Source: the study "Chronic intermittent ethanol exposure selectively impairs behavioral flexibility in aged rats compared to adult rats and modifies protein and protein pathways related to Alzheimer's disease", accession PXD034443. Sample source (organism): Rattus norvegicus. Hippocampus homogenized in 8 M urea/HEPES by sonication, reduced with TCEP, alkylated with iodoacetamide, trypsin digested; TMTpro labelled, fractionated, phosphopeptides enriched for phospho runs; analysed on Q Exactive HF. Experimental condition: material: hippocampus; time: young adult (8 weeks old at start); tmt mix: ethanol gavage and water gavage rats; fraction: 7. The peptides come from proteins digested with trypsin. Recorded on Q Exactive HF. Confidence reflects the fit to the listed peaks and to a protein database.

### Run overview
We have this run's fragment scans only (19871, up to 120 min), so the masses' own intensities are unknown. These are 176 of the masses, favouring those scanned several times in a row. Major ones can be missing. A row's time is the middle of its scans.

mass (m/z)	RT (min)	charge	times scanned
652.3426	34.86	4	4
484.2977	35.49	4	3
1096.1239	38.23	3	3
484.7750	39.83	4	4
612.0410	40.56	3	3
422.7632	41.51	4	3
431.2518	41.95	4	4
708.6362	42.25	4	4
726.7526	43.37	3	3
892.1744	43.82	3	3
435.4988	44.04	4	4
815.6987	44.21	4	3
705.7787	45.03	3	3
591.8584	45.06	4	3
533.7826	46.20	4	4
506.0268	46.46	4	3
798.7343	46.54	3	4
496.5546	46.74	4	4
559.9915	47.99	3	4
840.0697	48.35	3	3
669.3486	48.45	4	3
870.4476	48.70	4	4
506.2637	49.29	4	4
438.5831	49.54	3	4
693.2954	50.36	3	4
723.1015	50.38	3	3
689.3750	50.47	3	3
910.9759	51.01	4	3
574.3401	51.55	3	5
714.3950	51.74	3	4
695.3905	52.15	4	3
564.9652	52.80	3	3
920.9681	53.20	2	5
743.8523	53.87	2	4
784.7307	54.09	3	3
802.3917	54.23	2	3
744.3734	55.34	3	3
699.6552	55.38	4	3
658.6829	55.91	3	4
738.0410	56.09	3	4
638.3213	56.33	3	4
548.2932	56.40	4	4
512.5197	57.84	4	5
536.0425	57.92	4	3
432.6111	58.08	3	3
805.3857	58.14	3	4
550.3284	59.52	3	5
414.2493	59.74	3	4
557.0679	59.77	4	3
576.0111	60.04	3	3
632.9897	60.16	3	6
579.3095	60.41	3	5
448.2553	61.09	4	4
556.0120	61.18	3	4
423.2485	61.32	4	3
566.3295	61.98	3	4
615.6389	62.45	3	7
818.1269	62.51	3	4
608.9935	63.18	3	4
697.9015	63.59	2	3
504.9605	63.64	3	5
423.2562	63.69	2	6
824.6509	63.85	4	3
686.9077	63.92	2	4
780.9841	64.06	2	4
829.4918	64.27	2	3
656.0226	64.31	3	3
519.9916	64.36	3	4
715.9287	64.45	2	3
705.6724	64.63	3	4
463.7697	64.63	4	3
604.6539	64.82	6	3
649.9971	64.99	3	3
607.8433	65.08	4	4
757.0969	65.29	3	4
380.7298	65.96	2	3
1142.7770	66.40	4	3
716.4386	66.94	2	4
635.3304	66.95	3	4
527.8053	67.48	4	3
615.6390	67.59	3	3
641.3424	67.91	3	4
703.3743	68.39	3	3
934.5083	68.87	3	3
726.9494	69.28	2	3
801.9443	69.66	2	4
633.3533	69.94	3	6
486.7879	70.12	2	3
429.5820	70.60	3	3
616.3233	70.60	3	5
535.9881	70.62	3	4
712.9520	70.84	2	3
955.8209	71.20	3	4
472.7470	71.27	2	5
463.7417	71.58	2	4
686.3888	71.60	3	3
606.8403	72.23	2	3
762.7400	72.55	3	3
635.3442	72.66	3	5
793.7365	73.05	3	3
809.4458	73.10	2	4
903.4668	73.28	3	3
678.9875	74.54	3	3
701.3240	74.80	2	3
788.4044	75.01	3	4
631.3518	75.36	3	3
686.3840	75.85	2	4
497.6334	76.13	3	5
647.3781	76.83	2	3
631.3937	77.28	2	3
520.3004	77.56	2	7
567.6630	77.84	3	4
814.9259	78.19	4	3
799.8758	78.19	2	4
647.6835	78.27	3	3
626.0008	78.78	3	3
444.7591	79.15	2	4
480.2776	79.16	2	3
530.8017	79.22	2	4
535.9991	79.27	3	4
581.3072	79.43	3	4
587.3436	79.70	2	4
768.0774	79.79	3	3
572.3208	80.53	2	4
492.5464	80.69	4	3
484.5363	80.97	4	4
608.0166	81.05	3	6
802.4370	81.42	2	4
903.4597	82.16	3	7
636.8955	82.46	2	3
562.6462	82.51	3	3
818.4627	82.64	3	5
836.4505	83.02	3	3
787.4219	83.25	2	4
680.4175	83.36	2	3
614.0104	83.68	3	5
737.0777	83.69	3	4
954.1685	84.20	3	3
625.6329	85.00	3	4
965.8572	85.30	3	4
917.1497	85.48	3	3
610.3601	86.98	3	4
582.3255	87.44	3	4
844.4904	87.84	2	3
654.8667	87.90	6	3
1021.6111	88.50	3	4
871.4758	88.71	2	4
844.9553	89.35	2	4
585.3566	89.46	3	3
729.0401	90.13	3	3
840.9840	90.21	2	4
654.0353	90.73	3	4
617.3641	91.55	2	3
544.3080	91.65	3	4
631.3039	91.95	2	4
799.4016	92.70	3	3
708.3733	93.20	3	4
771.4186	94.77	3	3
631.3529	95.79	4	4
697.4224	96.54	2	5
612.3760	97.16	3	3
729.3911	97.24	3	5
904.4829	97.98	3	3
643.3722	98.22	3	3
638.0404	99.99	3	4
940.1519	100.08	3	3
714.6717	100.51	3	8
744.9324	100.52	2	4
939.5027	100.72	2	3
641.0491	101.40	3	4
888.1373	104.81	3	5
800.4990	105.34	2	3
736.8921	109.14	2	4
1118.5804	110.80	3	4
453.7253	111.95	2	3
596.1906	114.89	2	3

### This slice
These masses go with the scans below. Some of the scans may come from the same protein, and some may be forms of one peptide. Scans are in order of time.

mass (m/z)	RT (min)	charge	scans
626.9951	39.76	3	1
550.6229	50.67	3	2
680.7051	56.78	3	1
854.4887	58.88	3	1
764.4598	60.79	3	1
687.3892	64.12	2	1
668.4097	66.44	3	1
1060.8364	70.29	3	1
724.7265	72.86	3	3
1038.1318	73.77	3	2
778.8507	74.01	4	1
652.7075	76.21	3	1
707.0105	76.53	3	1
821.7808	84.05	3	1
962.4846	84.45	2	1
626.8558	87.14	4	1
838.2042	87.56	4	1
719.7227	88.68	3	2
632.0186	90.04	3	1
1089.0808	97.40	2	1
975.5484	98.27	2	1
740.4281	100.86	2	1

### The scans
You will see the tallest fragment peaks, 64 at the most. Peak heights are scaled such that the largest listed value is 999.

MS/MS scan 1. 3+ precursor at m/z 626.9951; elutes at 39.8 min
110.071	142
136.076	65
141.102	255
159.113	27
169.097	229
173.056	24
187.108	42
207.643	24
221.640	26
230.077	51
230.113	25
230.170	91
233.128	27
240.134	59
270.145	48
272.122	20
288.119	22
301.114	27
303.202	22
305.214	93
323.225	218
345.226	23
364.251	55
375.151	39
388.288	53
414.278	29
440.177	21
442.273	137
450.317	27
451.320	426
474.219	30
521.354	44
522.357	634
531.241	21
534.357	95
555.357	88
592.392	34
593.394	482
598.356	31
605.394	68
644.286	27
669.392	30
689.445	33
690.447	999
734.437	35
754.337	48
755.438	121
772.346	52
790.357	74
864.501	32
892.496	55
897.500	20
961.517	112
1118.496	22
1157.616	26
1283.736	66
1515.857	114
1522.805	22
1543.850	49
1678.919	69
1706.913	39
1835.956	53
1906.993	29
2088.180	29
Peak assignments: 690.447 y4; 522.357 y2; 593.394 y3; 451.320 y1; 169.097 b2-H2O; 305.214 intact tag; 790.357 b8; 240.134 int(APA); 772.346 b8-H2O; 230.077 int(DGG); 270.145 b3-H2O; 187.108 b2; 375.151 int(STAD); 474.219 b5; 644.286 b7-H2O; 301.114 int(DGGA); 159.113 a2; 230.113 int(TQ); 173.056 int(DG); 288.119 int(TAD); 1118.496 b12; 272.122 int(VDG)
Proposed peptide: VSTADSTQVDGGAPAAK[TMTpro] (confidence 99%)
From: Band 4.1-like protein 1 (Epb41l1, Q9WTP0)

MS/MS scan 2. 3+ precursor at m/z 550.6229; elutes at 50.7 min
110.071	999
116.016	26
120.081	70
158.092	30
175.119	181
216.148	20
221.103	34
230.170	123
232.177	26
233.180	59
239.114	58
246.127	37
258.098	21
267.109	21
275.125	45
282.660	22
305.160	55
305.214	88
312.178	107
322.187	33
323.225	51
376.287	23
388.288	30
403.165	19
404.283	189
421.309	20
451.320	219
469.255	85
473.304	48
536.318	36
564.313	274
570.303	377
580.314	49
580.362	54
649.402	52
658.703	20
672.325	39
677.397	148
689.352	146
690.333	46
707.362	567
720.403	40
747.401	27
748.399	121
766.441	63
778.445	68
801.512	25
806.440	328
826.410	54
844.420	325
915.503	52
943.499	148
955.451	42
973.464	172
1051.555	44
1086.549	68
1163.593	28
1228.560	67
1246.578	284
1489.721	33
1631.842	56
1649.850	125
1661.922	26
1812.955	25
Peak assignments: 110.071 immonium H; 707.362 y5; 570.303 y4; 806.440 b4; 844.420 y6; 1246.578 y9; 564.313 b2; 404.283 b1; 175.119 y1; 973.464 y7; 677.397 b3; 943.499 b5; 689.352 y5-H2O; 1649.850 precursor; 305.214 intact tag; 469.255 y3; 120.081 immonium F; 778.445 a4; 1086.549 y8; 1228.560 y9-H2O; 239.114 int(HT); 305.160 y2-NH3; 826.410 y6-H2O; 649.402 a3; 915.503 a5; 690.333 y5-NH3; 275.125 int(HH); 955.451 y7-H2O; 536.318 a2; 221.103 int(HT-H2O); 322.187 y2; 158.092 y1-NH3; 1163.593 b7-H2O; 376.287 a1; 267.109 int(EH); 403.165 int(C[Carbamidomethyl]IE)
Proposed peptide: [TMTpro]-VC[Carbamidomethyl]IEHHTFFR (confidence 99%)
From: Band 4.1-like protein 1 (Epb41l1, Q9WTP0)

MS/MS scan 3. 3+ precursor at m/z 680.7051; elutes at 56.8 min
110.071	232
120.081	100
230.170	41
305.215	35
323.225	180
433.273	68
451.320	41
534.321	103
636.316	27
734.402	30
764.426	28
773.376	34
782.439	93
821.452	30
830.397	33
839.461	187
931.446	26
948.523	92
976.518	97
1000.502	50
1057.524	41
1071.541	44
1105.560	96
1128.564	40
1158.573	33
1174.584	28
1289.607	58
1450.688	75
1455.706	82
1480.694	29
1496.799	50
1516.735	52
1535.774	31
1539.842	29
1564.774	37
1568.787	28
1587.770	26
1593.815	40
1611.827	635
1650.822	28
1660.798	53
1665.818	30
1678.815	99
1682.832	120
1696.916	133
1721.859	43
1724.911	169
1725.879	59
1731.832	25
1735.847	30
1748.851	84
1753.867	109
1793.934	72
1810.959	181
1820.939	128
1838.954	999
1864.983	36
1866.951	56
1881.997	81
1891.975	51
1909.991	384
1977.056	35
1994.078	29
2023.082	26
Peak assignments: nothing assigned
Proposed peptide: no reliable match

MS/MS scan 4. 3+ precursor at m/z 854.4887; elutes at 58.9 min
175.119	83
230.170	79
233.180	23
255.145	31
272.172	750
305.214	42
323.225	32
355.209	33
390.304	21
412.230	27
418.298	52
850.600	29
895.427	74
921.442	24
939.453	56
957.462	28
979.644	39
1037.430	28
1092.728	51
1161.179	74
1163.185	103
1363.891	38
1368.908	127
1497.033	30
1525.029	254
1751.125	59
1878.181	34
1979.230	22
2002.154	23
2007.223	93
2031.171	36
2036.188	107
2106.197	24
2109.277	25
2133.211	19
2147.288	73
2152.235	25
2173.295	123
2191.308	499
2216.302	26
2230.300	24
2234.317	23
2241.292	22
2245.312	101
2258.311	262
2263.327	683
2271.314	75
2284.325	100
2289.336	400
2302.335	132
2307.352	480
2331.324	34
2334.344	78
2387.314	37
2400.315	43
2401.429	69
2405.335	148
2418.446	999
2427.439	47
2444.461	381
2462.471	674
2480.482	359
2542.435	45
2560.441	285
Peak assignments: 272.172 y2; 1525.029 b5; 175.119 y1; 1751.125 b7; 939.453 y8-H3PO4; 418.298 b1; 1092.728 b4; 305.214 intact tag; 979.644 b3; 355.209 y3-H3PO4; 255.145 y2-NH3; 1497.033 a5; 850.600 b2; 1037.430 y8; 2109.277 b10; 390.304 a1
Proposed peptide: [TMTpro]-IK[TMTpro]ELK[TMTpro]PEQETT[Phospho]PR (confidence 98%)
From: Band 4.1-like protein 1 (Epb41l1, Q9WTP0)

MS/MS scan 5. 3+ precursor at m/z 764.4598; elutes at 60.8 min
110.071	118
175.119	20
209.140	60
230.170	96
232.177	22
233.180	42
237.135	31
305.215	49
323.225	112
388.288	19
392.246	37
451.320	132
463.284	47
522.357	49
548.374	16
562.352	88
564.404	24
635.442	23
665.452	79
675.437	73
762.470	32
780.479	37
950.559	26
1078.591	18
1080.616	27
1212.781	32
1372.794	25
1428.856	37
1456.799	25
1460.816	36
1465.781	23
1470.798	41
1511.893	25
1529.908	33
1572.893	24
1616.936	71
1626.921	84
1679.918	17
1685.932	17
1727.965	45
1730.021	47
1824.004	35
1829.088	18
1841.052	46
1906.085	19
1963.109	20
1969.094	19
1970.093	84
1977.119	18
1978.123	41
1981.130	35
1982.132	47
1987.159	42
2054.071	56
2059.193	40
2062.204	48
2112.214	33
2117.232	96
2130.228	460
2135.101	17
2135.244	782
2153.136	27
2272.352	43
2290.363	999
Peak assignments: 451.320 y1; 562.352 b3; 1626.921 b10; 665.452 y3; 675.437 b4; 1616.936 y9; 305.215 intact tag; 1730.021 y10; 463.284 b2; 1841.052 b12; 1727.965 b11; 392.246 b1; 1428.856 y7; 780.479 y4; 1529.908 y8; 762.470 b5; 1212.781 y5; 1511.893 b9; 564.404 y2; 1829.088 y11
Proposed peptide: [TMTpro]-SAVISTSEK[TMTpro]DTIK[TMTpro] (confidence 99%)
From: inositol-1,4-bisphosphate 1-phosphatase (Inpp1, A0ABK0LV86)

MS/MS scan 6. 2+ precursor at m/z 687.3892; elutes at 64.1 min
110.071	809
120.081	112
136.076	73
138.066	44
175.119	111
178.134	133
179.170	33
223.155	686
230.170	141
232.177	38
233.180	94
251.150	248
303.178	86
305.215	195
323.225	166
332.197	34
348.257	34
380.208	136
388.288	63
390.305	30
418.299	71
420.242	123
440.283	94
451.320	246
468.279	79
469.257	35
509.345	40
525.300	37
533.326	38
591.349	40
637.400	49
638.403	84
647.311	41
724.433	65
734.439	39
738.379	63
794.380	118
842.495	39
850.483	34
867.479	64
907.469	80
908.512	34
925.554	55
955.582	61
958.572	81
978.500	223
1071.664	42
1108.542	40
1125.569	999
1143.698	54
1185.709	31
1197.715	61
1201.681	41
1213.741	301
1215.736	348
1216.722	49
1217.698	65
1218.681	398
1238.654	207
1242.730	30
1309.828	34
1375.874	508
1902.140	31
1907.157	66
Peak assignments: nothing assigned
Proposed peptide: no peptide assigned

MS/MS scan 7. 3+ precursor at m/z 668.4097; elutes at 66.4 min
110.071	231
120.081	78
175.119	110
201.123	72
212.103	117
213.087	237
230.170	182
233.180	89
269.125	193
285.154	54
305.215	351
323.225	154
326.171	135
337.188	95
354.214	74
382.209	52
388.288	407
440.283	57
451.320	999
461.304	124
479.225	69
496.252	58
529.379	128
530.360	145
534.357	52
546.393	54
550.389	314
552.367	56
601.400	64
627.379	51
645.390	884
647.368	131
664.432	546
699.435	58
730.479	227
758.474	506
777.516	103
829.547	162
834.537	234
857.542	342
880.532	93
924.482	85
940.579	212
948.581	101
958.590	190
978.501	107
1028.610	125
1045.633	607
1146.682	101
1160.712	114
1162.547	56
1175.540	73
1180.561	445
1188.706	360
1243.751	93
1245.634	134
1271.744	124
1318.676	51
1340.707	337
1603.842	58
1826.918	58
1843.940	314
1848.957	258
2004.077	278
Peak assignments: 451.320 y1; 645.390 b3; 1045.633 y7; 664.432 y3; 758.474 b4; 305.215 intact tag; 857.542 b5; 550.389 y2; 213.087 int(PD); 834.537 y5; 730.479 a4; 940.579 b6-H2O; 269.125 int(PNG); 958.590 b6; 829.547 a5; 530.360 b2; 326.171 int(PDI); 1028.610 y7-NH3; 212.103 int(PN); 777.516 y4; 1146.682 y8; 948.581 y6; 201.123 int(VT); 496.252 int(PNGLN); 285.154 int(NGL); 382.209 int(PNGL); 627.379 b3-H2O
Proposed peptide: K[TMTpro]PDIVTPNGLNVK[TMTpro] (confidence 98%)
From: Glycogen [starch] synthase, muscle (Gys1, A2RRU1)

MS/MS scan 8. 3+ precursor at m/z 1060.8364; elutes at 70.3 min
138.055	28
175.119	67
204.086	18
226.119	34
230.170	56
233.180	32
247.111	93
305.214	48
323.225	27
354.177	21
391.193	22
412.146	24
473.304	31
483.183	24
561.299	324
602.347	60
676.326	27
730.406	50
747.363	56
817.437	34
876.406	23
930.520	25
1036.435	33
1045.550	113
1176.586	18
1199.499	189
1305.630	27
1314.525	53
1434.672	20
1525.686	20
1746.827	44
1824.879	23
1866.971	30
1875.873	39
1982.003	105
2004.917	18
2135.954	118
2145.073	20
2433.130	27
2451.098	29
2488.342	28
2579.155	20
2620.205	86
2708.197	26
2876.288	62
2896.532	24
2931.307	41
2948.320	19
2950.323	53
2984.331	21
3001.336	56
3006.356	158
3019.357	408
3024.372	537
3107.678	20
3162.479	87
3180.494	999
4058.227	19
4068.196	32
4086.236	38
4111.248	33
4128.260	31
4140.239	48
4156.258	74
Peak assignments: 3180.494 precursor; 561.299 y5; 1199.499 y10; 2135.954 y15; 1045.550 b7; 1982.003 b12; 2620.205 b17; 175.119 y1; 602.347 b3; 747.363 y7; 1314.525 y11; 730.406 b4; 305.214 intact tag; 1746.827 y12; 1875.873 y13; 817.437 b5; 1036.435 y9; 473.304 b2; 1866.971 b11; 2451.098 y18; 676.326 y6; 1305.630 b9; 2708.197 y20; 930.520 b6; 876.406 y8; 391.193 y3; 2579.155 y19; 1434.672 b10; 2145.073 b13; 1176.586 b8; 2004.917 y14
Proposed peptide: [TMTpro]-PAEQSLDMEEK[TMTpro]DYC[Carbamidomethyl]EADGLSER (confidence 99%)
From: Band 4.1-like protein 1 (Epb41l1, Q9WTP0)

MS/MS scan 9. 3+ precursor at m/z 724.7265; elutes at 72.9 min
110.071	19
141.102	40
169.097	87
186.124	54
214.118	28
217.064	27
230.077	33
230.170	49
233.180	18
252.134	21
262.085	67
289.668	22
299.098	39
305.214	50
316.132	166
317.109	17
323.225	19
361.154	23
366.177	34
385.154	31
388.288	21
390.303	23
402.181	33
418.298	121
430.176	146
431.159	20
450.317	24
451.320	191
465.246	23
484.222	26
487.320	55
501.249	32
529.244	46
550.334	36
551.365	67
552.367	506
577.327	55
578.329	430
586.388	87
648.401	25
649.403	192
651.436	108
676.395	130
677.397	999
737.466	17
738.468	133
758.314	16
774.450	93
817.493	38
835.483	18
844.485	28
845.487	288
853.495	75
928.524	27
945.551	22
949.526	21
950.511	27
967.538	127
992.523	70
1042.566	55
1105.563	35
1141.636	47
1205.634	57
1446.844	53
Peak assignments: 677.397 b3; 552.367 y2; 578.329 b2; 845.487 b5; 649.403 a3; 451.320 y1; 316.132 int(PAM[Oxidation]); 430.176 int(PAM[Oxidation]N); 738.468 y4; 967.538 y6; 418.298 b1; 651.436 y3; 774.450 b4; 169.097 int(PA); 853.495 y5; 992.523 b6; 262.085 int(M[Oxidation]N); 1205.634 b8; 1042.566 b7-CH4SO; 186.124 int(NV-CO); 305.214 intact tag; 1141.636 b8-CH4SO; 529.244 int(PAM[Oxidation]NV); 141.102 int(PA-CO); 299.098 int(NDS-H2O); 817.493 a5; 550.334 a2; 230.077 int(ND); 214.118 int(NV); 950.511 y6-NH3; 928.524 b6-CH4SO; 390.303 a1; 361.154 int(M[Oxidation]NV); 949.526 y6-H2O; 835.483 y5-H2O; 317.109 int(NDS)
Proposed peptide: [TMTpro]-LC[Carbamidomethyl]VPAM[Oxidation]NVNDSVTK[TMTpro] (confidence 99%)
From: S-adenosylhomocysteine hydrolase-like protein 1 (Ahcyl1, B5DFN2)

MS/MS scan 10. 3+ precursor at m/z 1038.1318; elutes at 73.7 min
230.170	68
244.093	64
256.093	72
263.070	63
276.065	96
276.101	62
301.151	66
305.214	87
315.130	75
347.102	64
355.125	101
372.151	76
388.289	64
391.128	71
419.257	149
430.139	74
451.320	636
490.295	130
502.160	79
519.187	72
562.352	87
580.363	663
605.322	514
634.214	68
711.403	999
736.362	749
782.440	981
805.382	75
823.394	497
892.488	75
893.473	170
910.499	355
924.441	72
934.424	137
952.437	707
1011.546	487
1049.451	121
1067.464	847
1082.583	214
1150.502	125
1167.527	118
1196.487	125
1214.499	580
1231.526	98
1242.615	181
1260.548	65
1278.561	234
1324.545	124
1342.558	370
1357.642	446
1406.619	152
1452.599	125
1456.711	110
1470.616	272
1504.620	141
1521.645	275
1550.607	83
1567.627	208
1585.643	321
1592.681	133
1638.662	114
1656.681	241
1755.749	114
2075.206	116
Peak assignments: 711.403 y3; 782.440 y4; 1067.464 b7; 736.362 b4; 952.437 b6; 580.363 y2; 451.320 y1; 1214.499 b8; 605.322 b3; 823.394 b5; 1011.546 y6; 1357.642 y9; 1342.558 b9; 910.499 y5; 1585.643 b11; 1521.645 b11-CH4SO; 1470.616 b10; 1656.681 b12; 1278.561 b9-CH4SO; 1082.583 y7; 1567.627 b11-H2O; 1242.615 y8; 893.473 y5-NH3; 1406.619 b10-CH4SO; 419.257 b1; 934.424 b6-H2O; 1592.681 b12-CH4SO; 490.295 b2; 1452.599 b10-H2O; 1150.502 b8-CH4SO; 1196.487 b8-H2O; 1324.545 b9-H2O; 1049.451 b7-H2O; 1638.662 b12-H2O; 1755.749 b13; 1456.711 y10; 276.065 int(DC[Carbamidomethyl]); 305.214 intact tag; 562.352 y2-H2O; 372.151 int(QQD); 315.130 int(QDA); 805.382 b5-H2O; 892.488 y5-H2O; 924.441 a6; 519.187 int(DM[Oxidation]QQ); 391.128 int(DM[Oxidation]Q); 301.151 int(ATQ); 347.102 int(DC[Carbamidomethyl]A); 244.093 int(QD); 263.070 int(DM[Oxidation]); 276.101 int(M[Oxidation]Q)
Proposed peptide: [TMTpro]-NADMSEDM[Oxidation]QQDAVDC[Carbamidomethyl]ATQAMEK[TMTpro] (confidence 99%)
From: Dynein light chain 2, cytoplasmic (Dynll2, Q78P75)

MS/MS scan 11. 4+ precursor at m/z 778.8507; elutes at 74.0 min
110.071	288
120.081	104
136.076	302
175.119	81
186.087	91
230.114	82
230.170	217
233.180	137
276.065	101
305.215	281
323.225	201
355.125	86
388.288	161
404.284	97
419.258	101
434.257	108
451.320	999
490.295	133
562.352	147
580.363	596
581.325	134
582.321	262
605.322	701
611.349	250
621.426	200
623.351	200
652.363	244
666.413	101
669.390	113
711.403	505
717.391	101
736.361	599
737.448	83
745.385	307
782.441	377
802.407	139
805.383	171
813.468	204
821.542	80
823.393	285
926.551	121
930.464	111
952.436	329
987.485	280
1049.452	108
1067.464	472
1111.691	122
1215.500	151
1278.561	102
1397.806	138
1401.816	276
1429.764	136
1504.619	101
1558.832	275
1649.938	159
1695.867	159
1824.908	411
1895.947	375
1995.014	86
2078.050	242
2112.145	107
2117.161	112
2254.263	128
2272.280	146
Same neutral mass as scan 10, in a different charge state and at about the same time. Recurring here: that scan's b4, b5, b6, b7, y1, y2, y3 and y4.
Peak assignments: 451.320 y1; 605.322 b3; 736.361 b4; 580.363 y2; 711.403 y3; 1067.464 b7; 782.441 y4; 952.436 b6; 823.393 b5; 305.215 intact tag; 805.383 b5-H2O; 562.352 y2-H2O; 490.295 b2; 1049.452 b7-H2O; 1278.561 b9-CH4SO; 419.258 b1
Proposed peptide: [TMTpro]-NADMSEDM[Oxidation]QQDAVDC[Carbamidomethyl]ATQAMEK[TMTpro] (confidence 99%)
From: Dynein light chain 2, cytoplasmic (Dynll2, Q78P75)

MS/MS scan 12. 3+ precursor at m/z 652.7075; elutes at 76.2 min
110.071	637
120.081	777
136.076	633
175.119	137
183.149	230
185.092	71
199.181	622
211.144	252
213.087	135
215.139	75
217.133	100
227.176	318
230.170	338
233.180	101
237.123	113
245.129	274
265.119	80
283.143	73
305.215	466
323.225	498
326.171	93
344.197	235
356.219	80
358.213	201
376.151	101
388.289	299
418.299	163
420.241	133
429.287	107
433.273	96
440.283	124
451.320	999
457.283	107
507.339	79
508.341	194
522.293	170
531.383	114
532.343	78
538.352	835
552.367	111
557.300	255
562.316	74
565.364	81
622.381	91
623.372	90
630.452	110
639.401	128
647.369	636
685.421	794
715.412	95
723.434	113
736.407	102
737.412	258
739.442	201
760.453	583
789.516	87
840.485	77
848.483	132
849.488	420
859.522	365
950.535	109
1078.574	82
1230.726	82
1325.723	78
Peak assignments: 451.320 y1; 647.369 b3; 760.453 b4; 305.215 intact tag; 859.522 b5; 723.434 y4; 433.273 b1; 622.381 y3; 565.364 y2; 532.343 b2
Proposed peptide: [TMTpro]-QVDIVITC[Carbamidomethyl]TGNK[TMTpro] (confidence 99%)
From: a variant or close relative of S-adenosylhomocysteine hydrolase-like protein 1 (Ahcyl1, B5DFN2)

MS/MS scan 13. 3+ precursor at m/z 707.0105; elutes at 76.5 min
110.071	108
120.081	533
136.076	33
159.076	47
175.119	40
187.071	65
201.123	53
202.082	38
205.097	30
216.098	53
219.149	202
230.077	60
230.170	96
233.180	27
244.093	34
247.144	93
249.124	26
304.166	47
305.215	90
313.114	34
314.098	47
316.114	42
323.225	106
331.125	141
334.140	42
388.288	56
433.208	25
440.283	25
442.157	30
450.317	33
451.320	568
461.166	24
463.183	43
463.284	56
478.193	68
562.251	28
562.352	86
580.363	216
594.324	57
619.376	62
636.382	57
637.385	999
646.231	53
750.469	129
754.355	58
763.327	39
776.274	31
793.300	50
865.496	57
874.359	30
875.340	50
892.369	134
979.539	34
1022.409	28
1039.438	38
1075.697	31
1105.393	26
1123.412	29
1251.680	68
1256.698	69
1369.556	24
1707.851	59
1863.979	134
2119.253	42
Peak assignments: 637.385 y3; 451.320 y1; 120.081 immonium F; 580.363 y2; 219.149 a2; 331.125 int(ESN); 892.369 b8; 750.469 y4; 247.144 b2; 305.215 intact tag; 562.352 y2-H2O; 478.193 int(SNEF); 187.071 int(GE); 619.376 y3-H2O; 230.077 int(ND); 865.496 y5; 216.098 int(TN); 875.340 b8-NH3; 159.076 int(GE-CO); 304.166 b3; 463.183 int(FGEE); 334.140 int(FGE); 316.114 int(GEE); 763.327 b7; 202.082 int(SN); 1039.438 b9; 244.093 int(NE); 979.539 y6; 313.114 int(ESN-H2O); 205.097 int(FG); 874.359 b8-H2O; 562.251 b5; 1022.409 b9-NH3; 249.124 int(FT); 433.208 b4; 1369.556 b12
Proposed peptide: VFGEESNEFTNDLGEK[TMTpro] (confidence 99%)
From: inositol-1,4-bisphosphate 1-phosphatase (Inpp1, A0ABK0LV86)

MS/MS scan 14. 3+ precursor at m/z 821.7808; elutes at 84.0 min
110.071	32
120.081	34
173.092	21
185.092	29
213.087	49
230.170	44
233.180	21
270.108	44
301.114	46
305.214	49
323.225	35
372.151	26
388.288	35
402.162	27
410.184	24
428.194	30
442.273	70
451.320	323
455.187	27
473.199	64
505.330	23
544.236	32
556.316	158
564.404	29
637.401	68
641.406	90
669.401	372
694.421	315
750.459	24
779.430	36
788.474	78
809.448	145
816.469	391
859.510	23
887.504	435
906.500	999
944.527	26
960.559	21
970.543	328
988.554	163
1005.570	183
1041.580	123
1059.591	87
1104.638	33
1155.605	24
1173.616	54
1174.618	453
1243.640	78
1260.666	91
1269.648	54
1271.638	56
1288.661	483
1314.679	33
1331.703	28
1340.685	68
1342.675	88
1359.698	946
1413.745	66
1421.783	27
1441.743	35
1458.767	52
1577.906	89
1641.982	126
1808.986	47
Peak assignments: 906.500 y5; 1359.698 b10; 1288.661 b9; 1174.618 b8; 887.504 b5; 816.469 b4; 669.401 b3; 970.543 b6-H2O; 451.320 y1; 694.421 y3; 1005.570 y6; 988.554 b6; 556.316 b2; 809.448 y4; 1041.580 b7-H2O; 1260.666 a9; 641.406 a3; 1342.675 b10-NH3; 1059.591 b7; 788.474 a4; 442.273 b1; 637.401 y2; 1271.638 b9-NH3; 1458.767 b11; 213.087 int(PD); 305.214 intact tag; 301.114 int(ADN); 270.108 int(PDG); 1441.743 b11-NH3; 120.081 immonium F; 1104.638 y7; 110.071 immonium H; 185.092 int(PD-CO); 1331.703 a10; 402.162 int(TADN); 372.151 int(ADNA); 859.510 a5; 173.092 int(AT); 960.559 a6
Proposed peptide: [TMTpro]-HNLFATADNAVVPDGWK[TMTpro] (confidence 99%)
From: Zinc finger ZZ-type and EF-hand domain containing 1 (Zzef1, D3ZG78)

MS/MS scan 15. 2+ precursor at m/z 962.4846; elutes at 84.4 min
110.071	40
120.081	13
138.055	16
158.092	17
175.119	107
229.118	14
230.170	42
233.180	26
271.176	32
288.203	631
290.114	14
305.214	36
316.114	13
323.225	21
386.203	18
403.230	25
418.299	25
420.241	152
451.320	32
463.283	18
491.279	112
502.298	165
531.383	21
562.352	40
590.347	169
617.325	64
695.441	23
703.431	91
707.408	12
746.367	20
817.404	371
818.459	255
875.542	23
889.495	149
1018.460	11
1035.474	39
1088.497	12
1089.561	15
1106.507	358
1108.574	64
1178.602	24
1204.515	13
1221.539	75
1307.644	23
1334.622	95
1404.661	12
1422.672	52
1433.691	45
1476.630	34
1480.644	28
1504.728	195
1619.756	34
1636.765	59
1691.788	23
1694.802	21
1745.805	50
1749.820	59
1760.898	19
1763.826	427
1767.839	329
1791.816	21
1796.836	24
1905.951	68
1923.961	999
Peak assignments: nothing assigned
Proposed peptide: none found

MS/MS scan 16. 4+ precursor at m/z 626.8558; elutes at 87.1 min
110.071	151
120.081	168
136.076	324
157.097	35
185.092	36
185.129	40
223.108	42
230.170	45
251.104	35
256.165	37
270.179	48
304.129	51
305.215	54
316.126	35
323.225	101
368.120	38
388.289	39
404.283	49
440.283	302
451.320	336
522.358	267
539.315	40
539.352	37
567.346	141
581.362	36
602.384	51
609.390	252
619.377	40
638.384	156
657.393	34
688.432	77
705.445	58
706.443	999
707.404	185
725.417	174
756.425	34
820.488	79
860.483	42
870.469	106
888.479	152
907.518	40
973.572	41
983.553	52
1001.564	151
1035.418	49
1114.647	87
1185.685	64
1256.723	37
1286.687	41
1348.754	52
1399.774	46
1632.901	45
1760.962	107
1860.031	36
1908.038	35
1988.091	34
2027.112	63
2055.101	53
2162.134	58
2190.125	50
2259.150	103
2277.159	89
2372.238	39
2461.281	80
Peak assignments: 706.443 y4; 451.320 y1; 136.076 immonium Y; 440.283 a1; 522.358 y2; 609.390 y3; 707.404 b4-H2O; 725.417 b4; 638.384 b3; 888.479 b5; 1001.564 b6; 567.346 b2; 870.469 b5-H2O; 1114.647 b7; 820.488 y5; 688.432 y4-H2O; 1185.685 b8; 305.215 intact tag; 983.553 b6-H2O; 223.108 int(SY-CO); 860.483 a5; 973.572 a6; 185.129 int(LA); 907.518 y6; 539.352 a2; 1256.723 b9; 256.165 int(LAA); 185.092 int(PS); 157.097 int(PS-CO); 316.126 int(NSN); 251.104 int(SY)
Proposed peptide: [TMTpro]-YVASYLLAALGGNSNPSAK[TMTpro] (confidence 99%)
From: Large ribosomal subunit protein P2 (Rplp2, P02401)

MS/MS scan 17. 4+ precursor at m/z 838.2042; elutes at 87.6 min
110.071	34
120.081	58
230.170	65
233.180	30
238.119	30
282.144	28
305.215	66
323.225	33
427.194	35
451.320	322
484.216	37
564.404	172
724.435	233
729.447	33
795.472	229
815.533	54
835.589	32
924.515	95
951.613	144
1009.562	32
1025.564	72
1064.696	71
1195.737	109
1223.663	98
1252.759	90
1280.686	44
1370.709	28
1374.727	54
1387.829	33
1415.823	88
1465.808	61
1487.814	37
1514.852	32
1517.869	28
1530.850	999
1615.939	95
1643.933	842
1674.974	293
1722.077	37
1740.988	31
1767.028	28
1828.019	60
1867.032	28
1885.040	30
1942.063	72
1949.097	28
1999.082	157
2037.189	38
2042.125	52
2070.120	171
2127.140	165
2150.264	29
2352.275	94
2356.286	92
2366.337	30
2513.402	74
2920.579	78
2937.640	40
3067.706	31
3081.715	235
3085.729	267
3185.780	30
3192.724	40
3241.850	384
Peak assignments: 1530.850 b8; 1643.933 b9; 451.320 y1; 724.435 y3; 795.472 y4; 564.404 y2; 2070.120 b15; 2127.140 b16; 1999.082 b14; 951.613 b3; 1195.737 b5; 1223.663 y8; 1615.939 a9; 924.515 y5; 1252.759 b6; 1415.823 b7; 1942.063 b13; 1025.564 y6; 1064.696 b4; 305.215 intact tag; 1828.019 b11; 2042.125 a15; 1280.686 y9; 427.194 int(PSGGGA); 1387.829 a7; 1740.988 b10; 1885.040 b12; 1867.032 b12-H2O
Proposed peptide: [TMTpro]-K[TMTpro]VDIMGYDLPSGGGAGPTTEAC[Carbamidomethyl]LK[TMTpro] (confidence 99%)
From: Galactose-3-O-sulfotransferase 3 (Gal3st3, F7F952)

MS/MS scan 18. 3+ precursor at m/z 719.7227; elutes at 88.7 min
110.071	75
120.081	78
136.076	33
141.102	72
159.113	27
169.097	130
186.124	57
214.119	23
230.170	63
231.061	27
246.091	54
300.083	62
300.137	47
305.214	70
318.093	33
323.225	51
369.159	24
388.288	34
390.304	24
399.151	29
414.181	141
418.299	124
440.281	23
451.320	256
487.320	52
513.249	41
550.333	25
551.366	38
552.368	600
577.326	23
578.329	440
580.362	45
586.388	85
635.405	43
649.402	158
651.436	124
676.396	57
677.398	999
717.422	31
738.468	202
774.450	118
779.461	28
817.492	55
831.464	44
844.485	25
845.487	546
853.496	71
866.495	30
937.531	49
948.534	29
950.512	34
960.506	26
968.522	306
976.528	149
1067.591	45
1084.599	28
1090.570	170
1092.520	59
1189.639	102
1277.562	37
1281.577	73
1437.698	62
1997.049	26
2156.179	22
Compared with scan 9, the neutral mass is about 15.01 Da lighter. The peaks in common include scan 9's b3, b4, b5, y1, y2, y3, y4 and y5.
Peak assignments: 677.398 b3; 552.368 y2; 845.487 b5; 578.329 b2; 968.522 y6; 451.320 y1; 738.468 y4; 1090.570 b7; 649.402 a3; 976.528 b6; 414.181 int(PAMN); 169.097 int(PA); 651.436 y3; 418.299 b1; 774.450 b4; 1189.639 b8; 141.102 int(PA-CO); 853.496 y5; 305.214 intact tag; 300.083 int(N[Deamidated]DS-H2O); 186.124 int(NV-CO); 817.492 a5; 246.091 int(MN); 300.137 int(PAM); 1067.591 y7; 513.249 int(PAMNV); 950.512 y6-H2O; 318.093 int(N[Deamidated]DS); 948.534 a6; 231.061 int(N[Deamidated]D); 550.333 a2; 390.304 a1; 214.119 int(NV)
Proposed peptide: [TMTpro]-LC[Carbamidomethyl]VPAMNVN[Deamidated]DSVTK[TMTpro] (confidence 99%)
From: S-adenosylhomocysteine hydrolase-like protein 1 (Ahcyl1, B5DFN2)

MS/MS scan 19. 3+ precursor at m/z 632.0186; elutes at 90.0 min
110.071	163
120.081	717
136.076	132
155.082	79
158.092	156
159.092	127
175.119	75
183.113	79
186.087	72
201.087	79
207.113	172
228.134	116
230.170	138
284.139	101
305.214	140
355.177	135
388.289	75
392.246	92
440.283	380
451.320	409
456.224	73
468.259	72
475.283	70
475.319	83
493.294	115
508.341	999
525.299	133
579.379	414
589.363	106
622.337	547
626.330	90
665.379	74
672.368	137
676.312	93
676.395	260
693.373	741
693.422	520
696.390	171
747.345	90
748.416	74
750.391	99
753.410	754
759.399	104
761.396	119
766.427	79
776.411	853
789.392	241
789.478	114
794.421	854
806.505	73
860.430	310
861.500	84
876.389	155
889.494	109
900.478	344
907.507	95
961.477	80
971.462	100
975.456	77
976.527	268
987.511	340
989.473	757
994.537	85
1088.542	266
Peak assignments: 508.341 y2; 989.473 b9; 693.422 y4; 579.379 y3; 451.320 y1; 860.430 b8; 1088.542 b10; 676.395 y4-NH3; 789.392 b7; 305.214 intact tag; 355.177 int(PWA); 136.076 immonium Y; 159.092 immonium W; 761.396 a7; 789.478 y5-NH3; 971.462 b9-H2O; 676.312 int(PWATGY); 626.330 b6; 961.477 a9; 456.224 int(PWAT); 806.505 y5; 468.259 b4
Proposed peptide: LPWATGYAEVINAGK[TMTpro] (confidence 99%)
From: Protein phosphatase 1H (Ppm1h, Q5M821)

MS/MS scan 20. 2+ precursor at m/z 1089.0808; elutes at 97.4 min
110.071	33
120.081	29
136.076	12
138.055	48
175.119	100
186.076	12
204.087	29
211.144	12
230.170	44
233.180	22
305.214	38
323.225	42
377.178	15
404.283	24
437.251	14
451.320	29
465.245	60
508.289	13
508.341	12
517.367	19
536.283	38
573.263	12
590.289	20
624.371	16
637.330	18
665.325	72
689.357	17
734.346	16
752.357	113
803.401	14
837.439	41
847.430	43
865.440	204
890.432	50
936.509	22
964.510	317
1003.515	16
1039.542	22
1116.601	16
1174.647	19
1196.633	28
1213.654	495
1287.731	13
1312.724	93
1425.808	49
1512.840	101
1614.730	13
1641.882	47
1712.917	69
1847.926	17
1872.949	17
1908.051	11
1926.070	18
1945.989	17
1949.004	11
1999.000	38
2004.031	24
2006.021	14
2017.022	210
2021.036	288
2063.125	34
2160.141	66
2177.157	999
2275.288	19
Peak assignments: 2177.157 precursor; 1213.654 y11; 964.510 b6; 865.440 b5; 752.357 b4; 1512.840 y14; 175.119 y1; 1312.724 y12; 665.325 b3; 1712.917 y16; 465.245 b1; 890.432 y8; 1425.808 y13; 1641.882 y15; 847.430 b5-H2O; 305.214 intact tag; 536.283 b2; 1196.633 y11-NH3; 936.509 a6; 590.289 y5; 1174.647 b8; 637.330 a3; 689.357 y6; 624.371 int(PLLSNV); 1116.601 y10; 734.346 b4-H2O; 1003.515 y9; 377.178 y3; 803.401 y7; 437.251 a1; 508.289 a2; 1287.731 b9; 573.263 y5-NH3; 211.144 int(PL)
Proposed peptide: [TMTpro]-C[Carbamidomethyl]AESLVPLLSNVNVSDR (confidence 99%)
From: Ankyrin repeat domain 28 (Ankrd28, A0A8I6APS9)

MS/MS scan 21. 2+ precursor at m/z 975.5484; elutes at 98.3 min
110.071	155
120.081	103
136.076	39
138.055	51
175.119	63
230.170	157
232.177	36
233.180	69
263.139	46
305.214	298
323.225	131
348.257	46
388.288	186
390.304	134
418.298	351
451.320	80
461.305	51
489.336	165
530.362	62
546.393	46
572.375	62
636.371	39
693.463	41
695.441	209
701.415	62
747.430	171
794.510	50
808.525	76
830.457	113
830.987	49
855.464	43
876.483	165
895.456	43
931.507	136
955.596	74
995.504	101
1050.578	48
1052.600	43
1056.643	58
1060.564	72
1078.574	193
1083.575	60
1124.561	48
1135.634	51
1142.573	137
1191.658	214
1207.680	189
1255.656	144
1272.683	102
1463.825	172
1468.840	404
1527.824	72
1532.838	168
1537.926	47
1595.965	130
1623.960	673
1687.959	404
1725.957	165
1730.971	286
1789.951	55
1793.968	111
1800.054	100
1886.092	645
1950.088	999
Peak assignments: nothing assigned
Proposed peptide: unknown

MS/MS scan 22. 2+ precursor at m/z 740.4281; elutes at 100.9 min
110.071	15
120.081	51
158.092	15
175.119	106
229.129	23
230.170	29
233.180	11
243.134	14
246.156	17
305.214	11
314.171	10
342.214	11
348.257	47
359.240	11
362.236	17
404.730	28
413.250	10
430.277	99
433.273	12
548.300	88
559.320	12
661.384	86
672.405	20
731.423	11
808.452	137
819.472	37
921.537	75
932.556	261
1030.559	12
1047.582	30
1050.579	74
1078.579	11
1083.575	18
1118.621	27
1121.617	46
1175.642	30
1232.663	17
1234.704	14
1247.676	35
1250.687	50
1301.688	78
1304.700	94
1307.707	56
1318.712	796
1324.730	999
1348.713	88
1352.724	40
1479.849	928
Peak assignments: 1479.849 precursor; 932.556 y8; 808.452 b5; 175.119 y1; 430.277 y4; 548.300 b3; 661.384 b4; 921.537 b6; 1050.579 b7; 120.081 immonium F; 1121.617 b8; 819.472 y7; 1047.582 y9; 1118.621 y10; 229.129 y2-NH3; 672.405 y6; 362.236 b1; 246.156 y2; 158.092 y1-NH3; 1234.704 b9; 559.320 y5; 1030.559 y9-NH3; 433.273 b2; 731.423 precursor-H2O++; 305.214 intact tag; 342.214 y3-NH3; 359.240 y3; 314.171 int(LEA); 413.250 y4-NH3
Proposed peptide: [TMTpro]-GADIFLEALAR (confidence 99%)
From: Glycogen [starch] synthase, muscle (Gys1, A2RRU1)

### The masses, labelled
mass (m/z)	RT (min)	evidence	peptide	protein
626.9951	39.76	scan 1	VSTADSTQVDGGAPAAK[TMTpro]	Epb41l1
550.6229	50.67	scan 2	[TMTpro]-VC[Carbamidomethyl]IEHHTFFR	Epb41l1
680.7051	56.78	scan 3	no label	-
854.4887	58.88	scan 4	[TMTpro]-IK[TMTpro]ELK[TMTpro]PEQETT[Phospho]PR	Epb41l1
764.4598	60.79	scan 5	[TMTpro]-SAVISTSEK[TMTpro]DTIK[TMTpro]	Inpp1
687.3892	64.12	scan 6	no label	-
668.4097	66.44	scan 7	K[TMTpro]PDIVTPNGLNVK[TMTpro]	Gys1
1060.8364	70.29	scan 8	[TMTpro]-PAEQSLDMEEK[TMTpro]DYC[Carbamidomethyl]EADGLSER	Epb41l1
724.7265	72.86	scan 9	[TMTpro]-LC[Carbamidomethyl]VPAM[Oxidation]NVNDSVTK[TMTpro]	Ahcyl1
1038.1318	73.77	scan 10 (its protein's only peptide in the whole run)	[TMTpro]-NADMSEDM[Oxidation]QQDAVDC[Carbamidomethyl]ATQAMEK[TMTpro]	Dynll2 (rests on one peptide)
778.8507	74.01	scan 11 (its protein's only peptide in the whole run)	[TMTpro]-NADMSEDM[Oxidation]QQDAVDC[Carbamidomethyl]ATQAMEK[TMTpro]	Dynll2 (rests on one peptide)
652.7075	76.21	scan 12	[TMTpro]-QVDIVITC[Carbamidomethyl]TGNK[TMTpro]	a variant or close relative of Ahcyl1
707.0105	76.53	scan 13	VFGEESNEFTNDLGEK[TMTpro]	Inpp1
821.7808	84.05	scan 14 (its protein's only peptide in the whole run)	[TMTpro]-HNLFATADNAVVPDGWK[TMTpro]	Zzef1 (rests on one peptide)
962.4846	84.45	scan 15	no label	-
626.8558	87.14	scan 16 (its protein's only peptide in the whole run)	[TMTpro]-YVASYLLAALGGNSNPSAK[TMTpro]	Rplp2 (rests on one peptide)
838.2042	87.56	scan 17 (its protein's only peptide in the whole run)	[TMTpro]-K[TMTpro]VDIMGYDLPSGGGAGPTTEAC[Carbamidomethyl]LK[TMTpro]	Gal3st3 (rests on one peptide)
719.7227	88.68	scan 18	[TMTpro]-LC[Carbamidomethyl]VPAMNVN[Deamidated]DSVTK[TMTpro]	Ahcyl1
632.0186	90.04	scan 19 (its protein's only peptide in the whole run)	LPWATGYAEVINAGK[TMTpro]	Ppm1h (rests on one peptide)
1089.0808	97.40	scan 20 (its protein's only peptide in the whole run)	[TMTpro]-C[Carbamidomethyl]AESLVPLLSNVNVSDR	Ankrd28 (rests on one peptide)
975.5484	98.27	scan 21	no label	-
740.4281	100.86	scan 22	[TMTpro]-GADIFLEALAR	Gys1

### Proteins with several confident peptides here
- Scans 1, 2, 4 and 8: 4 peptides of Band 4.1-like protein 1 (Epb41l1, Q9WTP0). These scans cover residues 56-77, 366-375, 479-491 and 720-736 of its 879 residues.
- Scans 5 and 13: 2 peptides of inositol-1,4-bisphosphate 1-phosphatase (Inpp1, A0ABK0LV86). These scans cover residues 123-138 and 305-317 of its 443 residues.
- Scans 7 and 22: 2 peptides of Glycogen [starch] synthase, muscle (Gys1, A2RRU1). These scans cover residues 273-285 and 338-348 of its 738 residues.
- Scans 9, 12 and 18: 2 peptides of S-adenosylhomocysteine hydrolase-like protein 1 (Ahcyl1, B5DFN2) or of its close relatives.